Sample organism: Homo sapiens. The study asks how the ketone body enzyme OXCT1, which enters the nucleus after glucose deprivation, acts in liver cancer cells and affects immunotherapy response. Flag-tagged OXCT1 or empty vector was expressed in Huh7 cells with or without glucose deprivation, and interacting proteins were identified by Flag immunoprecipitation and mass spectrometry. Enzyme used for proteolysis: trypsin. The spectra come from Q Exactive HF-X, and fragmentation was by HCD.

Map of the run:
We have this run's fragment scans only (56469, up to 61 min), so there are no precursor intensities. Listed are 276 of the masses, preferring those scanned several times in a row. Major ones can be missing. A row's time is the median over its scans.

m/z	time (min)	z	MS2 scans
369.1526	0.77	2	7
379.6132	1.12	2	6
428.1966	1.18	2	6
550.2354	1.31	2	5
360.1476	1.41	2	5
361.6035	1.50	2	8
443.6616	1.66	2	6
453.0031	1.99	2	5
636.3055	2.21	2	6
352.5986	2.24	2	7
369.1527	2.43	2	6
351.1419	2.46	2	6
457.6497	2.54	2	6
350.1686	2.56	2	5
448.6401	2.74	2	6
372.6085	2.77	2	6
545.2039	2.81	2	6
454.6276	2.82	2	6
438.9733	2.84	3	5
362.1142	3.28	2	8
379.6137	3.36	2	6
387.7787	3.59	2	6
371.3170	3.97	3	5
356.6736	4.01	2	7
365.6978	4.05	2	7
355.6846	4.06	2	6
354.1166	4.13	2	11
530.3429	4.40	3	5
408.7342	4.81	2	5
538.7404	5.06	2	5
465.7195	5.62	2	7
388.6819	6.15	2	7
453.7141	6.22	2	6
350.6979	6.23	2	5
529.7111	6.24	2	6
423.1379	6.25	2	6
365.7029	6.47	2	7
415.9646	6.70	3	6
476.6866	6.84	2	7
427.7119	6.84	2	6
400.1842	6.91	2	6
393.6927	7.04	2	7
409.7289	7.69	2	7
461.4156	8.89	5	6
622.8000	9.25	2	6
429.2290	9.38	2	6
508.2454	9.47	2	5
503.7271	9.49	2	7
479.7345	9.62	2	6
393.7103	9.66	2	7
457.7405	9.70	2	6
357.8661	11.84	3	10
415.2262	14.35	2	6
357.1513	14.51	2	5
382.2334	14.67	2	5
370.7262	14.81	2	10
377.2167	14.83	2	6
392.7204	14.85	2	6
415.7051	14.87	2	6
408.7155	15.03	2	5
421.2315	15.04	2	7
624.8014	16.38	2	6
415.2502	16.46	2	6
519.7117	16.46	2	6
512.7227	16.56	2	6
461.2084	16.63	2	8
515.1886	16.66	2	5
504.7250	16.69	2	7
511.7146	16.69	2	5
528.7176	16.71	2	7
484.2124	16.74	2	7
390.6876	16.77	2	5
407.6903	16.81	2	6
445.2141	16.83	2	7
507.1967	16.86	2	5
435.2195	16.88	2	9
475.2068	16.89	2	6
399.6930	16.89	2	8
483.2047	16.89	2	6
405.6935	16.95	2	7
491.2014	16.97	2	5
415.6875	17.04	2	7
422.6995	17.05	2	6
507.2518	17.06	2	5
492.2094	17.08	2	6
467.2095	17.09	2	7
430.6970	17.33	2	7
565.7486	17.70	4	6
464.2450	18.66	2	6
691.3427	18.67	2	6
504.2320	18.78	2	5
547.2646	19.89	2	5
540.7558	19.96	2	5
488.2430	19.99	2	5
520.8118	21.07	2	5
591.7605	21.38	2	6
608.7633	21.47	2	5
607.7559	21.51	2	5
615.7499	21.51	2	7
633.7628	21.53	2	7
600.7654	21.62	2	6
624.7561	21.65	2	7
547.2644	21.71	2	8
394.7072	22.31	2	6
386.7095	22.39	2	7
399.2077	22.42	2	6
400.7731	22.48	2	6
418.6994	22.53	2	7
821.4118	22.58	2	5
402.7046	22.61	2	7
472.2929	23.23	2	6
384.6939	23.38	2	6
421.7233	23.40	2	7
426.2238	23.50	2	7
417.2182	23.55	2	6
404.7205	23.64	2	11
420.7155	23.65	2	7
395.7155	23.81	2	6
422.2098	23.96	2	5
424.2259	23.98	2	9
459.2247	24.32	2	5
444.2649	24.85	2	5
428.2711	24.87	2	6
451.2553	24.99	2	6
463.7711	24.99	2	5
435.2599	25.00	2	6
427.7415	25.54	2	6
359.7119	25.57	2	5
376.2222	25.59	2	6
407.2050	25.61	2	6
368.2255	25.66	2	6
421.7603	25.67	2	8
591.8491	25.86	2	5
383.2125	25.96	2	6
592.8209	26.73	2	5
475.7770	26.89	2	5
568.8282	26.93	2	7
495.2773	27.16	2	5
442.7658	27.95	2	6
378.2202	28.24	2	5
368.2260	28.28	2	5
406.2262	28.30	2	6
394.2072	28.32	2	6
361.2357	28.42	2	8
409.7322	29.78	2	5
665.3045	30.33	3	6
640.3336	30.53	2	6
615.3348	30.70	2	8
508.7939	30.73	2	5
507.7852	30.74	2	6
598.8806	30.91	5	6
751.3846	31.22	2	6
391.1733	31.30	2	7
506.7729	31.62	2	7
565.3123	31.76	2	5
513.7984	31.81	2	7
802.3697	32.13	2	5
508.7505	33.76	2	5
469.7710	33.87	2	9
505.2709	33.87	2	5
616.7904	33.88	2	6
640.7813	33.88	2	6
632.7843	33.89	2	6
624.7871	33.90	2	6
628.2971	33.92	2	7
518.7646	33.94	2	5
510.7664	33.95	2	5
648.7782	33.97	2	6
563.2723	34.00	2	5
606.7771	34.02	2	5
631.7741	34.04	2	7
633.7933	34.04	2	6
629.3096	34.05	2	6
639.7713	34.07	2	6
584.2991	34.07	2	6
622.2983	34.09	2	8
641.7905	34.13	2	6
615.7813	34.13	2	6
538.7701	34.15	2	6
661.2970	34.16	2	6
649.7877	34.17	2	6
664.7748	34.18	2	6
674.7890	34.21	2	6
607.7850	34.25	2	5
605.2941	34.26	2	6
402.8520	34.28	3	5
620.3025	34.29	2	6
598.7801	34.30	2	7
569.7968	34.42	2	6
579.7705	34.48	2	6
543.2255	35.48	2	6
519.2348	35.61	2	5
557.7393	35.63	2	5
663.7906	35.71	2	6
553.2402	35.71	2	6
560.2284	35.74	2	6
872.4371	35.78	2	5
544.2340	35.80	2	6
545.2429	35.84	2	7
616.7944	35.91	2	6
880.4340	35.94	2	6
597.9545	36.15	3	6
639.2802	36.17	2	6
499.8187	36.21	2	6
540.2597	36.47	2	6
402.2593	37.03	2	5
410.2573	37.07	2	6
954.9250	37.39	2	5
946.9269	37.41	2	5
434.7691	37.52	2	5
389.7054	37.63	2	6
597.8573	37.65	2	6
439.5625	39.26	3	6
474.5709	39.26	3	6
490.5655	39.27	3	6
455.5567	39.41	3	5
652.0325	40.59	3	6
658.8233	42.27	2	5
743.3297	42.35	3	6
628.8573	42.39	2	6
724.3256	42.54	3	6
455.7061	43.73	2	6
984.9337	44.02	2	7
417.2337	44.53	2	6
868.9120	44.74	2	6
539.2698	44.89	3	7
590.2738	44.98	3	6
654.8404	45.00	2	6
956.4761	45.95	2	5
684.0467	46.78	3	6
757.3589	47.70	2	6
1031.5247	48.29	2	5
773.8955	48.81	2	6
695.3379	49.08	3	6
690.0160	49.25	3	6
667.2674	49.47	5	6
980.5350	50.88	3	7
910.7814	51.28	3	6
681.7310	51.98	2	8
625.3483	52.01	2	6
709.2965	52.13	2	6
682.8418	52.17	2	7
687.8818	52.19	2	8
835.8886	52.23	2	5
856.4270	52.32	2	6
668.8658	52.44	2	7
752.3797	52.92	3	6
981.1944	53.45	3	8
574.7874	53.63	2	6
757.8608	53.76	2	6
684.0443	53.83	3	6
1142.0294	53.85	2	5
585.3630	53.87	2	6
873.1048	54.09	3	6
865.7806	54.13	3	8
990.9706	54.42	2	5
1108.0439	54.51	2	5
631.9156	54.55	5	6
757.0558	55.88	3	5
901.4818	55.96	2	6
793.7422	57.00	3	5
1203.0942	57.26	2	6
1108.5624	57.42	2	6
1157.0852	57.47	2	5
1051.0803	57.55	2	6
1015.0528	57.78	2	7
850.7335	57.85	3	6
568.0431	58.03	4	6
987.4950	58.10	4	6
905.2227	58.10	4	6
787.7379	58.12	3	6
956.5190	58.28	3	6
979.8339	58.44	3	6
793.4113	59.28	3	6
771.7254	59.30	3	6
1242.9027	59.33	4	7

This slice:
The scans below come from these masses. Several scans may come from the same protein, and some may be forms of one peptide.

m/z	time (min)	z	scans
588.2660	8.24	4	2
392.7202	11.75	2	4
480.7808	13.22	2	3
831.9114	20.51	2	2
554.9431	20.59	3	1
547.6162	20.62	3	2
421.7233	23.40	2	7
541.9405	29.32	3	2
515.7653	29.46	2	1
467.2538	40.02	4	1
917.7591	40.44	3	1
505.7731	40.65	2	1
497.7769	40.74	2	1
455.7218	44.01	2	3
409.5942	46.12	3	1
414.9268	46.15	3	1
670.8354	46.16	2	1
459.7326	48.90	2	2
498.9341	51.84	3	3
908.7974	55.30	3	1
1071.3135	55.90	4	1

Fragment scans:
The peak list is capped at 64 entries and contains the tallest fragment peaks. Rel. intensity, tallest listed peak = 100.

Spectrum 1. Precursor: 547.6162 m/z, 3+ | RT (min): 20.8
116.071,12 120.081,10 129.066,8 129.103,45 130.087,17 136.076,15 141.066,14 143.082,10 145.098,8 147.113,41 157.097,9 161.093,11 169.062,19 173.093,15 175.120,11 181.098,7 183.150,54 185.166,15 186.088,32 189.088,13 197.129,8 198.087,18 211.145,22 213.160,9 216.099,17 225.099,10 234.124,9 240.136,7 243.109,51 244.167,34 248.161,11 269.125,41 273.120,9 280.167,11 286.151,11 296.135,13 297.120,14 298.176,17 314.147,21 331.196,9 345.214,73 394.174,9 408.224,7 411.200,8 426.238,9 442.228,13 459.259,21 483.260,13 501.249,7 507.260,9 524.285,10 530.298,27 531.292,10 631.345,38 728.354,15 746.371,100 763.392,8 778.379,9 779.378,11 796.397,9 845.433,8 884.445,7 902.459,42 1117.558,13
ID: ANGAPISQGVDTANPTK
Match probability: 99%
Peak annotations: 116.07 = y2-NH3++, 129.07 = int(GA), 129.10 = y1-H2O, 130.09 = y1-NH3, 145.10 = int(TA-CO), 147.11 = y1, 157.10 = int(GV), 169.06 = b2-NH3, 173.09 = int(TA), 183.15 = int(PI-CO), 186.09 = b2, 198.09 = int(SQ-H2O), 211.15 = int(PI), 216.10 = int(SQ), 225.10 = b3-H2O, 243.11 = b3, 248.16 = y2, 273.12 = int(SQG), 280.17 = int(PIS-H2O), 286.15 = a4, 296.14 = b4-H2O, 297.12 = b4-NH3, 298.18 = int(PIS), 314.15 = b4, 345.21 = y3, 394.17 = b5-NH3, 411.20 = b5, 426.24 = int(PISQ), 442.23 = y4-NH3, 459.26 = y4, 483.26 = int(PISQG), 507.26 = b6-NH3, 524.29 = b6, 530.30 = y5, 631.35 = y6, 728.35 = y7-H2O, 746.37 = y7, 779.38 = b9-NH3, 796.40 = b9, 845.43 = y8, 884.45 = y9-H2O, 902.46 = y9, 1117.56 = y11

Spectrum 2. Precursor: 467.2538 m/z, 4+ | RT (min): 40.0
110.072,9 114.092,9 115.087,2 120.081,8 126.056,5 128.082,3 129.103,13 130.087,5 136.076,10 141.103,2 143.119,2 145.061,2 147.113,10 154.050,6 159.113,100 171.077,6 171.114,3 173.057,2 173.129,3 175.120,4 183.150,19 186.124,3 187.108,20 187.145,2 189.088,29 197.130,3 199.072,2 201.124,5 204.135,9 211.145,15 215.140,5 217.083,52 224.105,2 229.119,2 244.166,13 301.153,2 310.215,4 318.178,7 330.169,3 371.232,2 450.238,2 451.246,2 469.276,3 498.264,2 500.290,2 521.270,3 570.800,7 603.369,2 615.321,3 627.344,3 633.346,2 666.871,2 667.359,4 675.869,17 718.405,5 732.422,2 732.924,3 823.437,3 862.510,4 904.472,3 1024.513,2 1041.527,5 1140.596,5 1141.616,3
ID: SVSELPIVHRDW[+15.9949]LNGK
Match probability: 70%
Also possible: something unlisted (30%)
Peak annotations: 110.07 = imm H, 129.10 = y1-H2O, 130.09 = y1-NH3, 147.11 = y1, 159.11 = a2, 183.15 = int(LP-CO), 186.12 = y2-H2O, 187.11 = b2, 189.09 = int(SE-CO), 199.07 = int(SE-H2O), 204.14 = y2, 211.15 = int(LP), 217.08 = int(SE), 301.15 = y3-NH3, 310.22 = int(PIV), 318.18 = y3, 330.17 = int(SEL), 521.27 = y8++, 570.80 = y9++, 627.34 = y10++, 666.87 = y11-H2O++, 667.36 = y11-NH3++, 675.87 = y11++, 718.41 = int(PIVHRD), 904.47 = y7, 1041.53 = y8, 1140.60 = y9

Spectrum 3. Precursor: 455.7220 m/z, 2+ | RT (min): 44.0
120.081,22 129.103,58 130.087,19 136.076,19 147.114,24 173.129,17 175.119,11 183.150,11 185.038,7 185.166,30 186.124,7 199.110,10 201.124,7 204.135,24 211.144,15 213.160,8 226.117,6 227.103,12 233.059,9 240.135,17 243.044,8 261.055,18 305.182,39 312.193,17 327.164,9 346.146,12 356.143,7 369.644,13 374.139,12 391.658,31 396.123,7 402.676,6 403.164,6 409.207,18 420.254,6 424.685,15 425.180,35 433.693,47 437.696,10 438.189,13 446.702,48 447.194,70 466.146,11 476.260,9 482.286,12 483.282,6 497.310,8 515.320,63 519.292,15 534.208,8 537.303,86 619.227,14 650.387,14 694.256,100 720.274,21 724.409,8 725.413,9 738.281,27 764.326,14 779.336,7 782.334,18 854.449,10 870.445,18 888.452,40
ID: KQM[+31.9898]ADTGK
Match probability: 40%
Also possible: something unlisted (60%)
Source protein: Heterogeneous nuclear ribonucleoprotein U (HNRNPU, Q00839), if the peptide is right
Peak annotations: 129.10 = y1-H2O, 130.09 = y1-NH3, 147.11 = y1, 186.12 = y2-H2O, 204.14 = y2, 240.14 = b2-NH3, 305.18 = y3, 403.16 = b3-NH3, 764.33 = b7, 782.33 = y7

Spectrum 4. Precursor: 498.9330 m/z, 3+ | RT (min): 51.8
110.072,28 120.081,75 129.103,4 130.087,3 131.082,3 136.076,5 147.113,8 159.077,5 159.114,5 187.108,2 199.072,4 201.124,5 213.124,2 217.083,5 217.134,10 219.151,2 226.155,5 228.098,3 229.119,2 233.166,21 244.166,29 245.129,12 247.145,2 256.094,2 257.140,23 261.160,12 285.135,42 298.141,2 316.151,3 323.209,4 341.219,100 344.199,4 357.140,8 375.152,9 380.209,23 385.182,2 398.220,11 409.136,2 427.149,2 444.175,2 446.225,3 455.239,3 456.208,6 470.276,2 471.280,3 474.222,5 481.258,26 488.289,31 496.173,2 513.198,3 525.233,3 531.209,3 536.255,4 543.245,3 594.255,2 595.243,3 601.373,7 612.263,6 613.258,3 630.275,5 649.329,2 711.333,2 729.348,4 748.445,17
ID: TGSEVSSVFIFPPK
Match probability: 99%
Peak annotations: 120.08 = imm F, 129.10 = y1-H2O, 130.09 = y1-NH3, 131.08 = a2, 147.11 = y1, 159.08 = b2, 159.11 = int(VS-CO), 187.11 = int(VS), 199.07 = int(SE-H2O), 201.12 = int(EV-CO), 217.08 = int(SE), 217.13 = int(FP-CO), 219.15 = int(VF-CO), 226.16 = y2-H2O, 228.10 = b3-H2O, 229.12 = int(EV), 233.17 = int(FI-CO), 244.17 = y2, 245.13 = int(FP), 247.15 = int(VF), 261.16 = int(FI), 298.14 = int(SEV-H2O), 316.15 = int(SEV), 323.21 = y3-H2O, 341.22 = y3, 357.14 = b4-H2O, 375.15 = b4, 446.23 = a5, 456.21 = b5-H2O, 470.28 = y4-H2O, 474.22 = b5, 488.29 = y4, 543.25 = b6-H2O, 601.37 = y5, 630.28 = b7-H2O, 729.35 = b8-H2O, 748.45 = y6

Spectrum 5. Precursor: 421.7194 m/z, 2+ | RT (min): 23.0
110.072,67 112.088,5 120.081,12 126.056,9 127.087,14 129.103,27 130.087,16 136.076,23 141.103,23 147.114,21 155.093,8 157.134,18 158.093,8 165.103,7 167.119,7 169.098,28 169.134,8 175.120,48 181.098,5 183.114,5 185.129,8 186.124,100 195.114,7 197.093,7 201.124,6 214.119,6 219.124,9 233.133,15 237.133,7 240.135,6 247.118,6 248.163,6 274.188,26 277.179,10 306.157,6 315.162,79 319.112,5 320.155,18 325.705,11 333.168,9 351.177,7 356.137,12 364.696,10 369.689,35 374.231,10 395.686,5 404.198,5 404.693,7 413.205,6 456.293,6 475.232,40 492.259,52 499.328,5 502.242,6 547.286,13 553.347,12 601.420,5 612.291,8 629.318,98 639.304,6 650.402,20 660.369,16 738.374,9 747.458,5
ID: GVGHSMVR
Match probability: 60%
Also possible: GGVHSMVR (15%); something unlisted (25%)
Source protein: Peregrin (BRPF1, P55201), if the peptide is right
Peak annotations under the best match: 110.07 = imm H, 112.09 = imm R-NH3, 129.10 = a2, 158.09 = y1-NH3, 175.12 = y1, 186.12 = a3, 214.12 = b3, 274.19 = y2, 306.16 = y5-H2O++, 315.16 = y5++, 333.17 = b4-H2O, 351.18 = b4, 356.14 = int(HSM), 413.21 = p-NH3++, 475.23 = y4-NH3, 492.26 = y4, 612.29 = y5-NH3, 629.32 = y5

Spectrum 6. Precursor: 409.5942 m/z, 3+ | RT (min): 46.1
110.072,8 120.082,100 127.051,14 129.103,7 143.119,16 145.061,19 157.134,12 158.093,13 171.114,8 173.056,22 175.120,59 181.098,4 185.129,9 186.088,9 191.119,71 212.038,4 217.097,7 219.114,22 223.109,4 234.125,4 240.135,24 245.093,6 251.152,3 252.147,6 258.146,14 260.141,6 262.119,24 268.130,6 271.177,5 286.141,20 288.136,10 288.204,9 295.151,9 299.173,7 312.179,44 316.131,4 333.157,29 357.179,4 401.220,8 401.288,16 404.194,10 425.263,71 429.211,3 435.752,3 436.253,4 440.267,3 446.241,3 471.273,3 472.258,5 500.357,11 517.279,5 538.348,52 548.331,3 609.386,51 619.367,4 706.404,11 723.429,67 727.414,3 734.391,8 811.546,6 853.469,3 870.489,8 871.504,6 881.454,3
ID: TWKPTLVILR
Match probability: 90%
Source protein: Actin-related protein 2/3 complex subunit 1B (ARPC1B, O15143)
Peak annotations: 158.09 = y1-NH3, 175.12 = y1, 260.14 = a2, 271.18 = y2-NH3, 288.14 = b2, 288.20 = y2, 401.29 = y3, 500.36 = y4, 727.41 = b6, 811.55 = y7
Probably co-isolated: DGLAFNALIHR, 3+, precursor 409.56. Ions: 173.06 = b2, 286.14 = b3, 312.18 = y2, 357.18 = b4, 425.26 = y3, 538.35 = y4, 609.39 = y5, 723.43 = y6

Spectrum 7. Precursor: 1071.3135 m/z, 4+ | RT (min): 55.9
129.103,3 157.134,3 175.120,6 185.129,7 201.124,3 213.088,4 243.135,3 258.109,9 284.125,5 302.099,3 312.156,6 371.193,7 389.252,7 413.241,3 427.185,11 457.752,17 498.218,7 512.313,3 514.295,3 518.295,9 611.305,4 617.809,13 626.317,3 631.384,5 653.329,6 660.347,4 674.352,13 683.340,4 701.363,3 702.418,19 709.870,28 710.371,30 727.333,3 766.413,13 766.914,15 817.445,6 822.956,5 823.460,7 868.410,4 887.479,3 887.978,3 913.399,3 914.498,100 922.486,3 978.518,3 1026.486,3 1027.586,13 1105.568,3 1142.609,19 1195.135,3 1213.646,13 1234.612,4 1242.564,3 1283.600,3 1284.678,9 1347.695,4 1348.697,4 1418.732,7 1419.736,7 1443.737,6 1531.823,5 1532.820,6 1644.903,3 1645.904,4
ID: no confident match

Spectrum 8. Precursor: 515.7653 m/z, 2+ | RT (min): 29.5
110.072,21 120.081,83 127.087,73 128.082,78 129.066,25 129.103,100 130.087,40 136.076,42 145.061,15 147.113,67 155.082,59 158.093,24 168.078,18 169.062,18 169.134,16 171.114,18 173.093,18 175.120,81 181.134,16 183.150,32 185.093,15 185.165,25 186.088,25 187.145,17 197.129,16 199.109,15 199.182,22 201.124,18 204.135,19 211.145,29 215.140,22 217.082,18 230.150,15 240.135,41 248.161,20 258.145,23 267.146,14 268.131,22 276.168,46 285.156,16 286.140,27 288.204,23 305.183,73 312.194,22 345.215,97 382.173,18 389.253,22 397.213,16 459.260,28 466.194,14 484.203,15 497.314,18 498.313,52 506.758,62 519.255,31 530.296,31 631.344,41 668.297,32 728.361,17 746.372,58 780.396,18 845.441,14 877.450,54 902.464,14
Relative to scan 1, this peptide measures about 610.31 Da lighter. Shared peaks include scan 1's y2, y3, y4, y5, y6, y7, y8 and y9. Moved by the same mass: that scan's b9 to 186.09 (b2 here).
ID: QGVDTANPTK
Match probability: 99%
Peak annotations: 129.10 = y1-H2O, 130.09 = y1-NH3, 147.11 = y1, 158.09 = a2, 168.08 = b2-H2O, 169.06 = b2-NH3, 186.09 = b2, 230.15 = y2-H2O, 248.16 = y2, 267.15 = b3-H2O, 268.13 = b3-NH3, 285.16 = b3, 345.22 = y3, 382.17 = b4-H2O, 459.26 = y4, 484.20 = b5-NH3, 506.76 = p-H2O++, 530.30 = y5, 631.34 = y6, 668.30 = b7-H2O, 728.36 = y7-H2O, 746.37 = y7, 845.44 = y8, 902.46 = y9

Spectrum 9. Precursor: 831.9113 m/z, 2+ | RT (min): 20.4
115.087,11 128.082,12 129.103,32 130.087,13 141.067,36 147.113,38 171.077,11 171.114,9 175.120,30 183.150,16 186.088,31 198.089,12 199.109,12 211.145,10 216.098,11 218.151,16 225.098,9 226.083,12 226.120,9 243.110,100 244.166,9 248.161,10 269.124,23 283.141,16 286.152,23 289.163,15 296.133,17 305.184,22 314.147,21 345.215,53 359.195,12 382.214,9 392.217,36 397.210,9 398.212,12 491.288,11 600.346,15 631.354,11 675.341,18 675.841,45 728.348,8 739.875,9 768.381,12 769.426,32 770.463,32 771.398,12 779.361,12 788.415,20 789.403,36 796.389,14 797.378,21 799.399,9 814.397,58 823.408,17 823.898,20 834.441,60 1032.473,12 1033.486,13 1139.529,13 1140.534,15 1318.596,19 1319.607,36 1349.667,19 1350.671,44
Compared with scan 1, the neutral mass is about 21.98 Da heavier. The peaks in common include that scan's b2, b3, b4, b9, y1, y2 and y3. Shifted by that mass: that scan's y11 to 1139.53.
ID: ANGAPISQGVDTANPTK and a sodium ion in place of a proton (+21.982 Da), position not fixed by the fragments
Match probability: 90%
Peak annotations: 129.10 = y1-H2O, 130.09 = y1-NH3, 147.11 = y1, 186.09 = b2, 225.10 = b3-H2O, 226.08 = b3-NH3, 226.12 = int(GAP), 243.11 = b3, 248.16 = y2, 283.14 = int(ANP), 286.15 = a4, 296.13 = b4-H2O, 314.15 = b4, 345.22 = y3, 675.34 = y13++, 779.36 = b9-NH3, 796.39 = b9, 1032.47 = b11, 1139.53 = y11, 1140.53 = y11 M+1, 1318.60 = b14, 1349.67 = y13

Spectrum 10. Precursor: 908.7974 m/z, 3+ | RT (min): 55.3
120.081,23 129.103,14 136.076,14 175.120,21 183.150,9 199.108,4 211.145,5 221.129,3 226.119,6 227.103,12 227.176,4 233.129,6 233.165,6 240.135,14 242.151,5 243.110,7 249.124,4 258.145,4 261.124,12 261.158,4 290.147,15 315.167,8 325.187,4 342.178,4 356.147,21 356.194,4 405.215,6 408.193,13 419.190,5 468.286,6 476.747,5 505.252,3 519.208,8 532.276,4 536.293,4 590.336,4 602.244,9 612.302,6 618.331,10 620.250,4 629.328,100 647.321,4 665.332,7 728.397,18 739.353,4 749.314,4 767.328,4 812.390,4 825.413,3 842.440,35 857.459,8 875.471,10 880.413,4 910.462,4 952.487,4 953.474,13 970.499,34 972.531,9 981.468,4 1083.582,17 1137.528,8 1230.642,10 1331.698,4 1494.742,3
ID: EKPYFPIPEEYTFIQNVPLEDR
Match probability: 99%
Source protein: Heterogeneous nuclear ribonucleoprotein U (HNRNPU, Q00839)
Peak annotations: 120.08 = imm F, 136.08 = imm Y, 175.12 = y1, 183.15 = int(PI-CO), 199.11 = int(PE-CO), 211.15 = int(PI), 221.13 = int(TF-CO), 227.10 = int(PE), 233.13 = int(PY-CO), 233.17 = int(FI-CO), 240.14 = b2-H2O, 242.15 = int(IQ), 243.11 = int(QN), 249.12 = int(TF), 258.15 = b2, 261.12 = int(PY), 261.16 = int(FI), 290.15 = y2, 315.17 = y5++, 342.18 = int(QNV), 356.15 = int(PEE), 356.19 = int(IQN), 408.19 = int(PYF), 419.19 = y3, 476.75 = y8-H2O++, 519.21 = int(PEEY), 532.28 = y4, 612.30 = y5-NH3, 618.33 = int(PYFPI), 629.33 = y5, 647.32 = b5-H2O, 665.33 = b5, 728.40 = y6, 739.35 = b12-NH3++, 767.33 = int(PEEYTF), 825.41 = y7-NH3, 842.44 = y7, 857.46 = b7-H2O, 875.47 = b7, 952.49 = y8-H2O, 953.47 = y8-NH3, 970.50 = y8, 972.53 = b8, 1083.58 = y9, 1230.64 = y10, 1331.70 = y11

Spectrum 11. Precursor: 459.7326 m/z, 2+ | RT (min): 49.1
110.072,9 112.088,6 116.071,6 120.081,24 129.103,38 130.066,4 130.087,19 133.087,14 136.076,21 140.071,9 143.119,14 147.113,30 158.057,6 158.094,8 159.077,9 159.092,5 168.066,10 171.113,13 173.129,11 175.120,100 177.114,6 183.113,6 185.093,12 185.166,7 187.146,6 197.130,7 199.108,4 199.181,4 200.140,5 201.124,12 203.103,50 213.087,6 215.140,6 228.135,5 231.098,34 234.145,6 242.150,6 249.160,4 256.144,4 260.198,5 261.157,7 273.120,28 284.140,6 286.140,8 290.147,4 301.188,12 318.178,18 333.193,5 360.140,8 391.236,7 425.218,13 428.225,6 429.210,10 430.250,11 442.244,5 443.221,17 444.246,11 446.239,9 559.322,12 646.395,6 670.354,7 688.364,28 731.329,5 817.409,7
ID: TEELQGNK
Match probability: 99%
Peak annotations: 129.10 = y1-H2O, 130.09 = y1-NH3, 147.11 = y1, 203.10 = a2, 213.09 = b2-H2O, 231.10 = b2, 261.16 = y2, 318.18 = y3, 360.14 = b3, 428.23 = y4-H2O, 429.21 = y4-NH3, 446.24 = y4, 559.32 = y5, 670.35 = y6-H2O, 688.36 = y6, 817.41 = y7

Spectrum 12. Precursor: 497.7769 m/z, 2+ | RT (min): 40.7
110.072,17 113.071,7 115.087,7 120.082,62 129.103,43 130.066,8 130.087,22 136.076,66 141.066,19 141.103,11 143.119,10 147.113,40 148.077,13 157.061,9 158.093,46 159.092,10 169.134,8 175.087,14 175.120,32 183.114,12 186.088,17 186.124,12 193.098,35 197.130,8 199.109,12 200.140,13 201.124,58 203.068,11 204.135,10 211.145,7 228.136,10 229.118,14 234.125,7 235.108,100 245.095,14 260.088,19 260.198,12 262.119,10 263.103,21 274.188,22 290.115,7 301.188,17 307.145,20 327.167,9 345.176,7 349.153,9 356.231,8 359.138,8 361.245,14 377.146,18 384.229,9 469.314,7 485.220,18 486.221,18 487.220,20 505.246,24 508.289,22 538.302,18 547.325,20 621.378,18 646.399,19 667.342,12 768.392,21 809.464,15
ID: NAYVWTLK
Match probability: 99%
Source protein: Actin-related protein 2/3 complex subunit 1B (ARPC1B, O15143)
Peak annotations: 129.10 = y1-H2O, 130.09 = y1-NH3, 136.08 = imm Y, 147.11 = y1, 158.09 = a2, 159.09 = imm W, 186.09 = b2, 260.20 = y2, 349.15 = b3, 361.25 = y3, 547.33 = y4, 646.40 = y5, 809.46 = y6

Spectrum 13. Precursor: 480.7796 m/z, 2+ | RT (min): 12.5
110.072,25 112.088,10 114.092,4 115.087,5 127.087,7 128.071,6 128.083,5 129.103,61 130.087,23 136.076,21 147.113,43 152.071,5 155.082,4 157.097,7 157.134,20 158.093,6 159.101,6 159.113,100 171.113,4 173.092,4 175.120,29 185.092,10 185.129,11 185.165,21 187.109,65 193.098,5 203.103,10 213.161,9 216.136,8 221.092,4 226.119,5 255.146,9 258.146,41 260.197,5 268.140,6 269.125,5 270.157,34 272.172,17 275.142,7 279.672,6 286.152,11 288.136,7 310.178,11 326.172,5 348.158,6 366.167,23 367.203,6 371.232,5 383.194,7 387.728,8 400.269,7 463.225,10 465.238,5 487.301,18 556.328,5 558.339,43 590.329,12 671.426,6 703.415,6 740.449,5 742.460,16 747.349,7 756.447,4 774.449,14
ID: KELAKDTR
Match probability: 90%
Source protein: ATP-dependent DNA/RNA helicase DHX36 (DHX36, Q9H2U1)
Peak annotations: 112.09 = imm R-NH3, 158.09 = y1-NH3, 175.12 = y1, 258.15 = b2, 371.23 = b3, 590.33 = y5, 703.42 = y6

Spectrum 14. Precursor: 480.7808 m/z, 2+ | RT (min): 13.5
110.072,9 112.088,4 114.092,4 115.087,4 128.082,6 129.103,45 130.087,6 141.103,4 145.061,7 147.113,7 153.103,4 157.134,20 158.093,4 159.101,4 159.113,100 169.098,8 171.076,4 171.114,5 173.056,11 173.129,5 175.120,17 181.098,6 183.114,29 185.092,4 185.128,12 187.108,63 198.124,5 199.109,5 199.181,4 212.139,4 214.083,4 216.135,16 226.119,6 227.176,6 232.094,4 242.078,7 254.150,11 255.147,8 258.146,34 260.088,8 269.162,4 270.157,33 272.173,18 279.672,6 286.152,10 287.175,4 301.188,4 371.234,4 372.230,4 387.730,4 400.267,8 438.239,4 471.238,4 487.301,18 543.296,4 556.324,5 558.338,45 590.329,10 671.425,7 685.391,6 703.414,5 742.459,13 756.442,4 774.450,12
The same precursor as scan 13. Shared peaks include scan 13's b2, b3, y1, y5 and y6.
ID: KELAKDTR
Match probability: 90%
Source protein: ATP-dependent DNA/RNA helicase DHX36 (DHX36, Q9H2U1)
Peak annotations: 112.09 = imm R-NH3, 158.09 = y1-NH3, 175.12 = y1, 258.15 = b2, 371.23 = b3, 590.33 = y5, 685.39 = b6, 703.41 = y6

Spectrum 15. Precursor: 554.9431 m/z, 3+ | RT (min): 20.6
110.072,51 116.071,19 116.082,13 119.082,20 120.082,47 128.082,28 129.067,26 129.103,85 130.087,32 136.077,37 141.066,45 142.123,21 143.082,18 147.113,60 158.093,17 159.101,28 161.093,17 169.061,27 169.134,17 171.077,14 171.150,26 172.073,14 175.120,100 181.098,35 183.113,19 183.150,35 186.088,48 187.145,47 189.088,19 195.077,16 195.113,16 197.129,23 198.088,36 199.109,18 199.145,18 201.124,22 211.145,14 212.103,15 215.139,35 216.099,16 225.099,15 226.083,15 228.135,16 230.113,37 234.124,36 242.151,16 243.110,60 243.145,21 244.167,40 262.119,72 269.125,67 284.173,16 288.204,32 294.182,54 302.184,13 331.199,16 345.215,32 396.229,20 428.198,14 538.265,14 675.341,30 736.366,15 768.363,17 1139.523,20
ID: ANGAPISQGVDTANPTK plus a sodium ion in place of a proton (+21.982 Da), site not determined
Match probability: 40%
Also possible: something unlisted (60%)
Peak annotations: 116.07 = y2-NH3++, 129.10 = y1-H2O, 130.09 = y1-NH3, 147.11 = y1, 158.09 = a2, 169.06 = b2-NH3, 186.09 = b2, 225.10 = b3-H2O, 226.08 = b3-NH3, 243.11 = b3, 345.22 = y3, 675.34 = y13++

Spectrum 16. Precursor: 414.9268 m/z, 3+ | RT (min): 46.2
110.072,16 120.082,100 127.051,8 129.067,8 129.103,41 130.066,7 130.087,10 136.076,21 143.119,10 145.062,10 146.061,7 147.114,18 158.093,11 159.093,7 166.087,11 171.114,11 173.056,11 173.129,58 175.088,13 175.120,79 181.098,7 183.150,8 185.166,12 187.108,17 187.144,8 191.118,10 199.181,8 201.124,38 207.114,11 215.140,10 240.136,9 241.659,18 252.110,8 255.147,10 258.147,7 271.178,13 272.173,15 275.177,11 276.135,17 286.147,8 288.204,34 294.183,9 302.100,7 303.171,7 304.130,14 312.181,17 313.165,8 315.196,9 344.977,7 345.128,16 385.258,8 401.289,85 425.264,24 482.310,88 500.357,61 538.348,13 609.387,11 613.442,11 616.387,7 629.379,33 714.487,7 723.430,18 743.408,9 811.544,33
Compared with scan 6, this peptide measures about 16.00 Da heavier. Shared peaks include scan 6's y1, y2, y3, y4 and y7. Shifted by that mass: that scan's b2 to 304.13, b6 to 743.41.
ID: TW[+15.9949]KPTLVILR
Match probability: 75%
Also possible: something unlisted (25%)
Source protein: Actin-related protein 2/3 complex subunit 1B (ARPC1B, O15143), if the peptide is right
Peak annotations: 158.09 = y1-NH3, 159.09 = imm W, 175.12 = y1, 271.18 = y2-NH3, 276.14 = a2, 288.20 = y2, 304.13 = b2, 401.29 = y3, 500.36 = y4, 613.44 = y5, 714.49 = y6, 743.41 = b6, 811.54 = y7

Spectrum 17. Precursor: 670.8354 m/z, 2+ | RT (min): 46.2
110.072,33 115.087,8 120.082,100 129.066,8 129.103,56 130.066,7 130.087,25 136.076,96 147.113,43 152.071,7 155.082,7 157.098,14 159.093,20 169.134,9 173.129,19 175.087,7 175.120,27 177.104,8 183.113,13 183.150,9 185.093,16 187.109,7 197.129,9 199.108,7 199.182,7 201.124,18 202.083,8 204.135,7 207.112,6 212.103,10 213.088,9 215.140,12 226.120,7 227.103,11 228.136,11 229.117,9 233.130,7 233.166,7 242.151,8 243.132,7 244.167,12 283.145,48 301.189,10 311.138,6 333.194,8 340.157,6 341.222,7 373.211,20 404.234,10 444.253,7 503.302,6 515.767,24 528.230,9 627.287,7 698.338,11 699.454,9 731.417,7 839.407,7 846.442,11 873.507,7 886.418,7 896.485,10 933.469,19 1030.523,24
ID: FYPSDVEVAWK
Match probability: 99%
Peak annotations: 120.08 = imm F, 129.10 = y1-H2O, 130.09 = y1-NH3, 136.08 = imm Y, 147.11 = y1, 157.10 = int(PS-CO), 159.09 = imm W, 185.09 = int(PS), 283.15 = a2, 311.14 = b2, 333.19 = y2, 404.23 = y3, 503.30 = y4, 515.77 = y9++, 528.23 = int(PSDVE), 731.42 = y6, 846.44 = y7, 933.47 = y8, 1030.52 = y9

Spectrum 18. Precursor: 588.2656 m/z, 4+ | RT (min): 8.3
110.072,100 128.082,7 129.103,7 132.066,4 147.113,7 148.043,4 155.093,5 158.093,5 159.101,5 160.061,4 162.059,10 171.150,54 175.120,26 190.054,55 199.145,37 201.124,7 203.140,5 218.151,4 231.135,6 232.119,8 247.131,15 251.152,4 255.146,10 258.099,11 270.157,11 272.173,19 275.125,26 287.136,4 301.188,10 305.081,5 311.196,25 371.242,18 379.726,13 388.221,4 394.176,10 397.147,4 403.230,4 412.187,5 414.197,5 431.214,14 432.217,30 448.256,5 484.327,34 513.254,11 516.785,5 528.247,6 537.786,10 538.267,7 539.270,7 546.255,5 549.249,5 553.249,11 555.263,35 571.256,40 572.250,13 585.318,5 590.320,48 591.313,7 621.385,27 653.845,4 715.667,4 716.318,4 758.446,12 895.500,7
ID: unidentified

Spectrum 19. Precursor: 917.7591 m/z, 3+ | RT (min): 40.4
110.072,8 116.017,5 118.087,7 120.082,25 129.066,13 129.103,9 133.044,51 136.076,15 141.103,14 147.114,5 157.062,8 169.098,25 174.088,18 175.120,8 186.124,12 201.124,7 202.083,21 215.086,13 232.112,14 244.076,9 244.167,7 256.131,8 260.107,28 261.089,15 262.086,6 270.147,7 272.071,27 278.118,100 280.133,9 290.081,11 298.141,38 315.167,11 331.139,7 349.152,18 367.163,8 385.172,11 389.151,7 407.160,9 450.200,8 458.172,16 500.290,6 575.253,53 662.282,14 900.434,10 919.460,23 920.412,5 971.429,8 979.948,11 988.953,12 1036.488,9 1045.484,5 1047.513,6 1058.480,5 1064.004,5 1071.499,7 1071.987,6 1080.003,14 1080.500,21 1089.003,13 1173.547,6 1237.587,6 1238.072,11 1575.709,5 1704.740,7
ID: NSFTC[+57.0215]QVTHEGNTVEK[+57.0215]SLSPAEC[+57.0215]V
Match probability: 70%
Also possible: something unlisted (30%)
Peak annotations: 110.07 = imm H, 118.09 = y1, 120.08 = imm F, 133.04 = imm C(cam), 141.10 = int(PA-CO), 169.10 = int(PA), 174.09 = a2, 201.12 = int(VT), 202.08 = b2, 244.08 = int(TC[+57.0215]-H2O), 256.13 = int(SPA), 260.11 = y2-H2O, 262.09 = int(TC[+57.0215]), 272.07 = int(EC[+57.0215]-H2O), 278.12 = y2, 280.13 = int(PAE-H2O), 290.08 = int(EC[+57.0215]), 298.14 = int(PAE), 315.17 = int(EK[+57.0215]), 331.14 = b3-H2O, 349.15 = b3, 385.17 = int(SPAE), 389.15 = y3-H2O, 407.16 = y3, 450.20 = b4, 458.17 = int(PAEC[+57.0215]), 575.25 = y5, 662.28 = y6, 979.95 = b17-H2O++, 988.95 = b17++, 1036.49 = b18-H2O++, 1045.48 = b18++, 1047.51 = y9, 1071.50 = y19++, 1080.00 = b19-H2O++, 1080.50 = b19-NH3++, 1089.00 = b19++, 1237.59 = b22++, 1575.71 = b14, 1704.74 = b15

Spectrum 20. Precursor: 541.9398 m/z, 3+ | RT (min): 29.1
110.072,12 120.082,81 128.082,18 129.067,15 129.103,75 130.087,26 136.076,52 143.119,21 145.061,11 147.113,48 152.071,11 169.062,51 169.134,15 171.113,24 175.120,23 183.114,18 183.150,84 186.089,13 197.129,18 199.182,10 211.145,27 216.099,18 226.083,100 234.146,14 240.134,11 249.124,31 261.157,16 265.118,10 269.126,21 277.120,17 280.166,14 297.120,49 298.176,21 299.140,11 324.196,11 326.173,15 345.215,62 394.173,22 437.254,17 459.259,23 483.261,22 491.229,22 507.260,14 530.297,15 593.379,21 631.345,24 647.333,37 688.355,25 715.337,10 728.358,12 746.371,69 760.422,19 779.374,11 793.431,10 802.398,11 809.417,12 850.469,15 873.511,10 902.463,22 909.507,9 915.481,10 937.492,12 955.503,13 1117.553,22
Relative to scan 1, the neutral mass is about 17.03 Da lighter. The peaks in common include scan 1's y1, y3, y4, y5, y6, y7, y9 and y11. Moved by the same mass: scan 1's b2 to 169.06, b3 to 226.08, b4 to 297.12, b5 to 394.17, b6 to 507.26.
ID: AN[-17.0265]GAPISQGVDTANPTK
Match probability: 70%
Also possible: something unlisted (30%)
Peak annotations: 129.10 = y1-H2O, 130.09 = y1-NH3, 147.11 = y1, 169.06 = b2, 226.08 = b3, 269.13 = a4, 280.17 = int(PIS-H2O), 297.12 = b4, 298.18 = int(PIS), 345.22 = y3, 394.17 = b5, 459.26 = y4, 483.26 = int(PISQG), 507.26 = b6, 530.30 = y5, 631.35 = y6, 728.36 = y7-H2O, 746.37 = y7, 779.37 = b9, 902.46 = y9, 1117.55 = y11

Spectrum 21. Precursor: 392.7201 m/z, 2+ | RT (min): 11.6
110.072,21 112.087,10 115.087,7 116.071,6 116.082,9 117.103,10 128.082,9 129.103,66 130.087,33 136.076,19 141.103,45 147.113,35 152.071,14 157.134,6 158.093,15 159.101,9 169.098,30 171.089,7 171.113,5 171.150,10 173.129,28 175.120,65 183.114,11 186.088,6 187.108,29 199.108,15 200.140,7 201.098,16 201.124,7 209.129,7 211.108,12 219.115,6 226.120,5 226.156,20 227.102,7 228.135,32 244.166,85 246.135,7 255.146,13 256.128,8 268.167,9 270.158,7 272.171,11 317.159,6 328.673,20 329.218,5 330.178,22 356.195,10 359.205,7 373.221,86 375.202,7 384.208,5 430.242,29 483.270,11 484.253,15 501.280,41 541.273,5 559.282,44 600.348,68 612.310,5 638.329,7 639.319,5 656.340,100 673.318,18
ID: KPEGTPR
Match probability: 99%
Peak annotations: 112.09 = imm R-NH3, 158.09 = y1-NH3, 175.12 = y1, 209.13 = b2-NH3, 226.16 = b2, 255.15 = y2-NH3, 256.13 = int(GTP), 272.17 = y2, 328.67 = y6++, 356.20 = y3-NH3, 373.22 = y3, 384.21 = p-NH3++, 430.24 = y4, 541.27 = y5-H2O, 559.28 = y5, 638.33 = y6-H2O, 656.34 = y6

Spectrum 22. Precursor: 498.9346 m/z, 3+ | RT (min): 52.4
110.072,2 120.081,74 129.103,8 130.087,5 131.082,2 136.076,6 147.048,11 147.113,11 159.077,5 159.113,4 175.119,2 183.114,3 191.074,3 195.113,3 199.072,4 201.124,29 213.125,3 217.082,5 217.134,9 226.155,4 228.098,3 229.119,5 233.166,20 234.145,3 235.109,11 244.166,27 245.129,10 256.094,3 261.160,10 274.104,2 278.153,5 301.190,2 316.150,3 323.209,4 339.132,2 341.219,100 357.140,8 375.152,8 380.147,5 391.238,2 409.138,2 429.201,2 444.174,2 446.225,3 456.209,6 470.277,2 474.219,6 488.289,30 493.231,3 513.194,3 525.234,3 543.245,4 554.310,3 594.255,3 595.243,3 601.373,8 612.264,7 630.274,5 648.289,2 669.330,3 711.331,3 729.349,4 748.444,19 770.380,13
Same precursor as scan 4. The peaks in common include that scan's b4, b5, y1, y2, y3, y4, y5 and y6.
ID: TGSEVSSVFIFPPK
Match probability: 99%
Peak annotations: 120.08 = imm F, 129.10 = y1-H2O, 130.09 = y1-NH3, 131.08 = a2, 147.11 = y1, 159.08 = b2, 195.11 = int(PP), 199.07 = int(SE-H2O), 201.12 = int(EV-CO), 217.08 = int(SE), 217.13 = int(FP-CO), 226.16 = y2-H2O, 228.10 = b3-H2O, 229.12 = int(EV), 233.17 = int(FI-CO), 244.17 = y2, 245.13 = int(FP), 256.09 = int(GSE-H2O), 261.16 = int(FI), 274.10 = int(GSE), 301.19 = y5++, 316.15 = int(SEV), 323.21 = y3-H2O, 341.22 = y3, 357.14 = b4-H2O, 375.15 = b4, 446.23 = a5, 456.21 = b5-H2O, 470.28 = y4-H2O, 474.22 = b5, 488.29 = y4, 543.25 = b6-H2O, 601.37 = y5, 630.27 = b7-H2O, 648.29 = b7, 729.35 = b8-H2O, 748.44 = y6

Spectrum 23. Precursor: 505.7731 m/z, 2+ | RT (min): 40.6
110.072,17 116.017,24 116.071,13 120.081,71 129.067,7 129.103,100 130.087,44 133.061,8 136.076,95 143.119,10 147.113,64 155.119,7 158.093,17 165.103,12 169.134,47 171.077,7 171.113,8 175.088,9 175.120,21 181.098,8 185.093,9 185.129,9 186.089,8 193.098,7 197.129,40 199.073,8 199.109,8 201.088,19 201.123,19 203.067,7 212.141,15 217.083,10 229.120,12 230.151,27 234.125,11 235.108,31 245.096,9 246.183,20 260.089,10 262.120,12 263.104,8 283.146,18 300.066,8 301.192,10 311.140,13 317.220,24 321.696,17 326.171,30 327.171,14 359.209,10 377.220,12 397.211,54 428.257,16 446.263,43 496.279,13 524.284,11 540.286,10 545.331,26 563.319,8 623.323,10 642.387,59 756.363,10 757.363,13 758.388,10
ID: no reliable match

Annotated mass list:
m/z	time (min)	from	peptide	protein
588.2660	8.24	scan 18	not assigned	-
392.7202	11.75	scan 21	KPEGTPR	-
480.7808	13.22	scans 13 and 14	KELAKDTR	DHX36
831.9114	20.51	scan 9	ANGAPISQGVDTANPTK, carrying a sodium ion in place of a proton (+21.982 Da) at an undetermined site	-
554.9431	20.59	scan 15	ANGAPISQGVDTANPTK with a sodium ion in place of a proton (+21.982 Da); the site is not settled (only a guess)	-
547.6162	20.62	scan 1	ANGAPISQGVDTANPTK	-
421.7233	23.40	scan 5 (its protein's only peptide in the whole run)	GVGHSMVR (uncertain)	BRPF1, if the peptide is right (rests on one peptide)
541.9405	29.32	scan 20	AN[-17.0265]GAPISQGVDTANPTK (uncertain)	-
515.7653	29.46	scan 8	QGVDTANPTK	-
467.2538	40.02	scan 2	SVSELPIVHRDW[+15.9949]LNGK (uncertain)	-
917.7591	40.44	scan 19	NSFTC[+57.0215]QVTHEGNTVEK[+57.0215]SLSPAEC[+57.0215]V (uncertain)	-
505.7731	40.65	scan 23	not assigned	-
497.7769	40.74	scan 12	NAYVWTLK	ARPC1B
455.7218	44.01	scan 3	KQM[+31.9898]ADTGK (only a guess)	HNRNPU, if the peptide is right
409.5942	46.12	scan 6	TWKPTLVILR	ARPC1B
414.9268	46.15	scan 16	TW[+15.9949]KPTLVILR (uncertain)	ARPC1B, if the peptide is right
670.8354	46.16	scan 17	FYPSDVEVAWK	-
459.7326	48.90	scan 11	TEELQGNK	-
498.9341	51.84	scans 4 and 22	TGSEVSSVFIFPPK	-
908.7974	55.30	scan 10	EKPYFPIPEEYTFIQNVPLEDR	HNRNPU
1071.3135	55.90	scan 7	not assigned	-

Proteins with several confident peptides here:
- Scans 6 and 12: 2 peptides of Actin-related protein 2/3 complex subunit 1B (ARPC1B, O15143). These scans cover residues 75-82 and 85-94 of its 372 residues. Scan 16 may belong here too.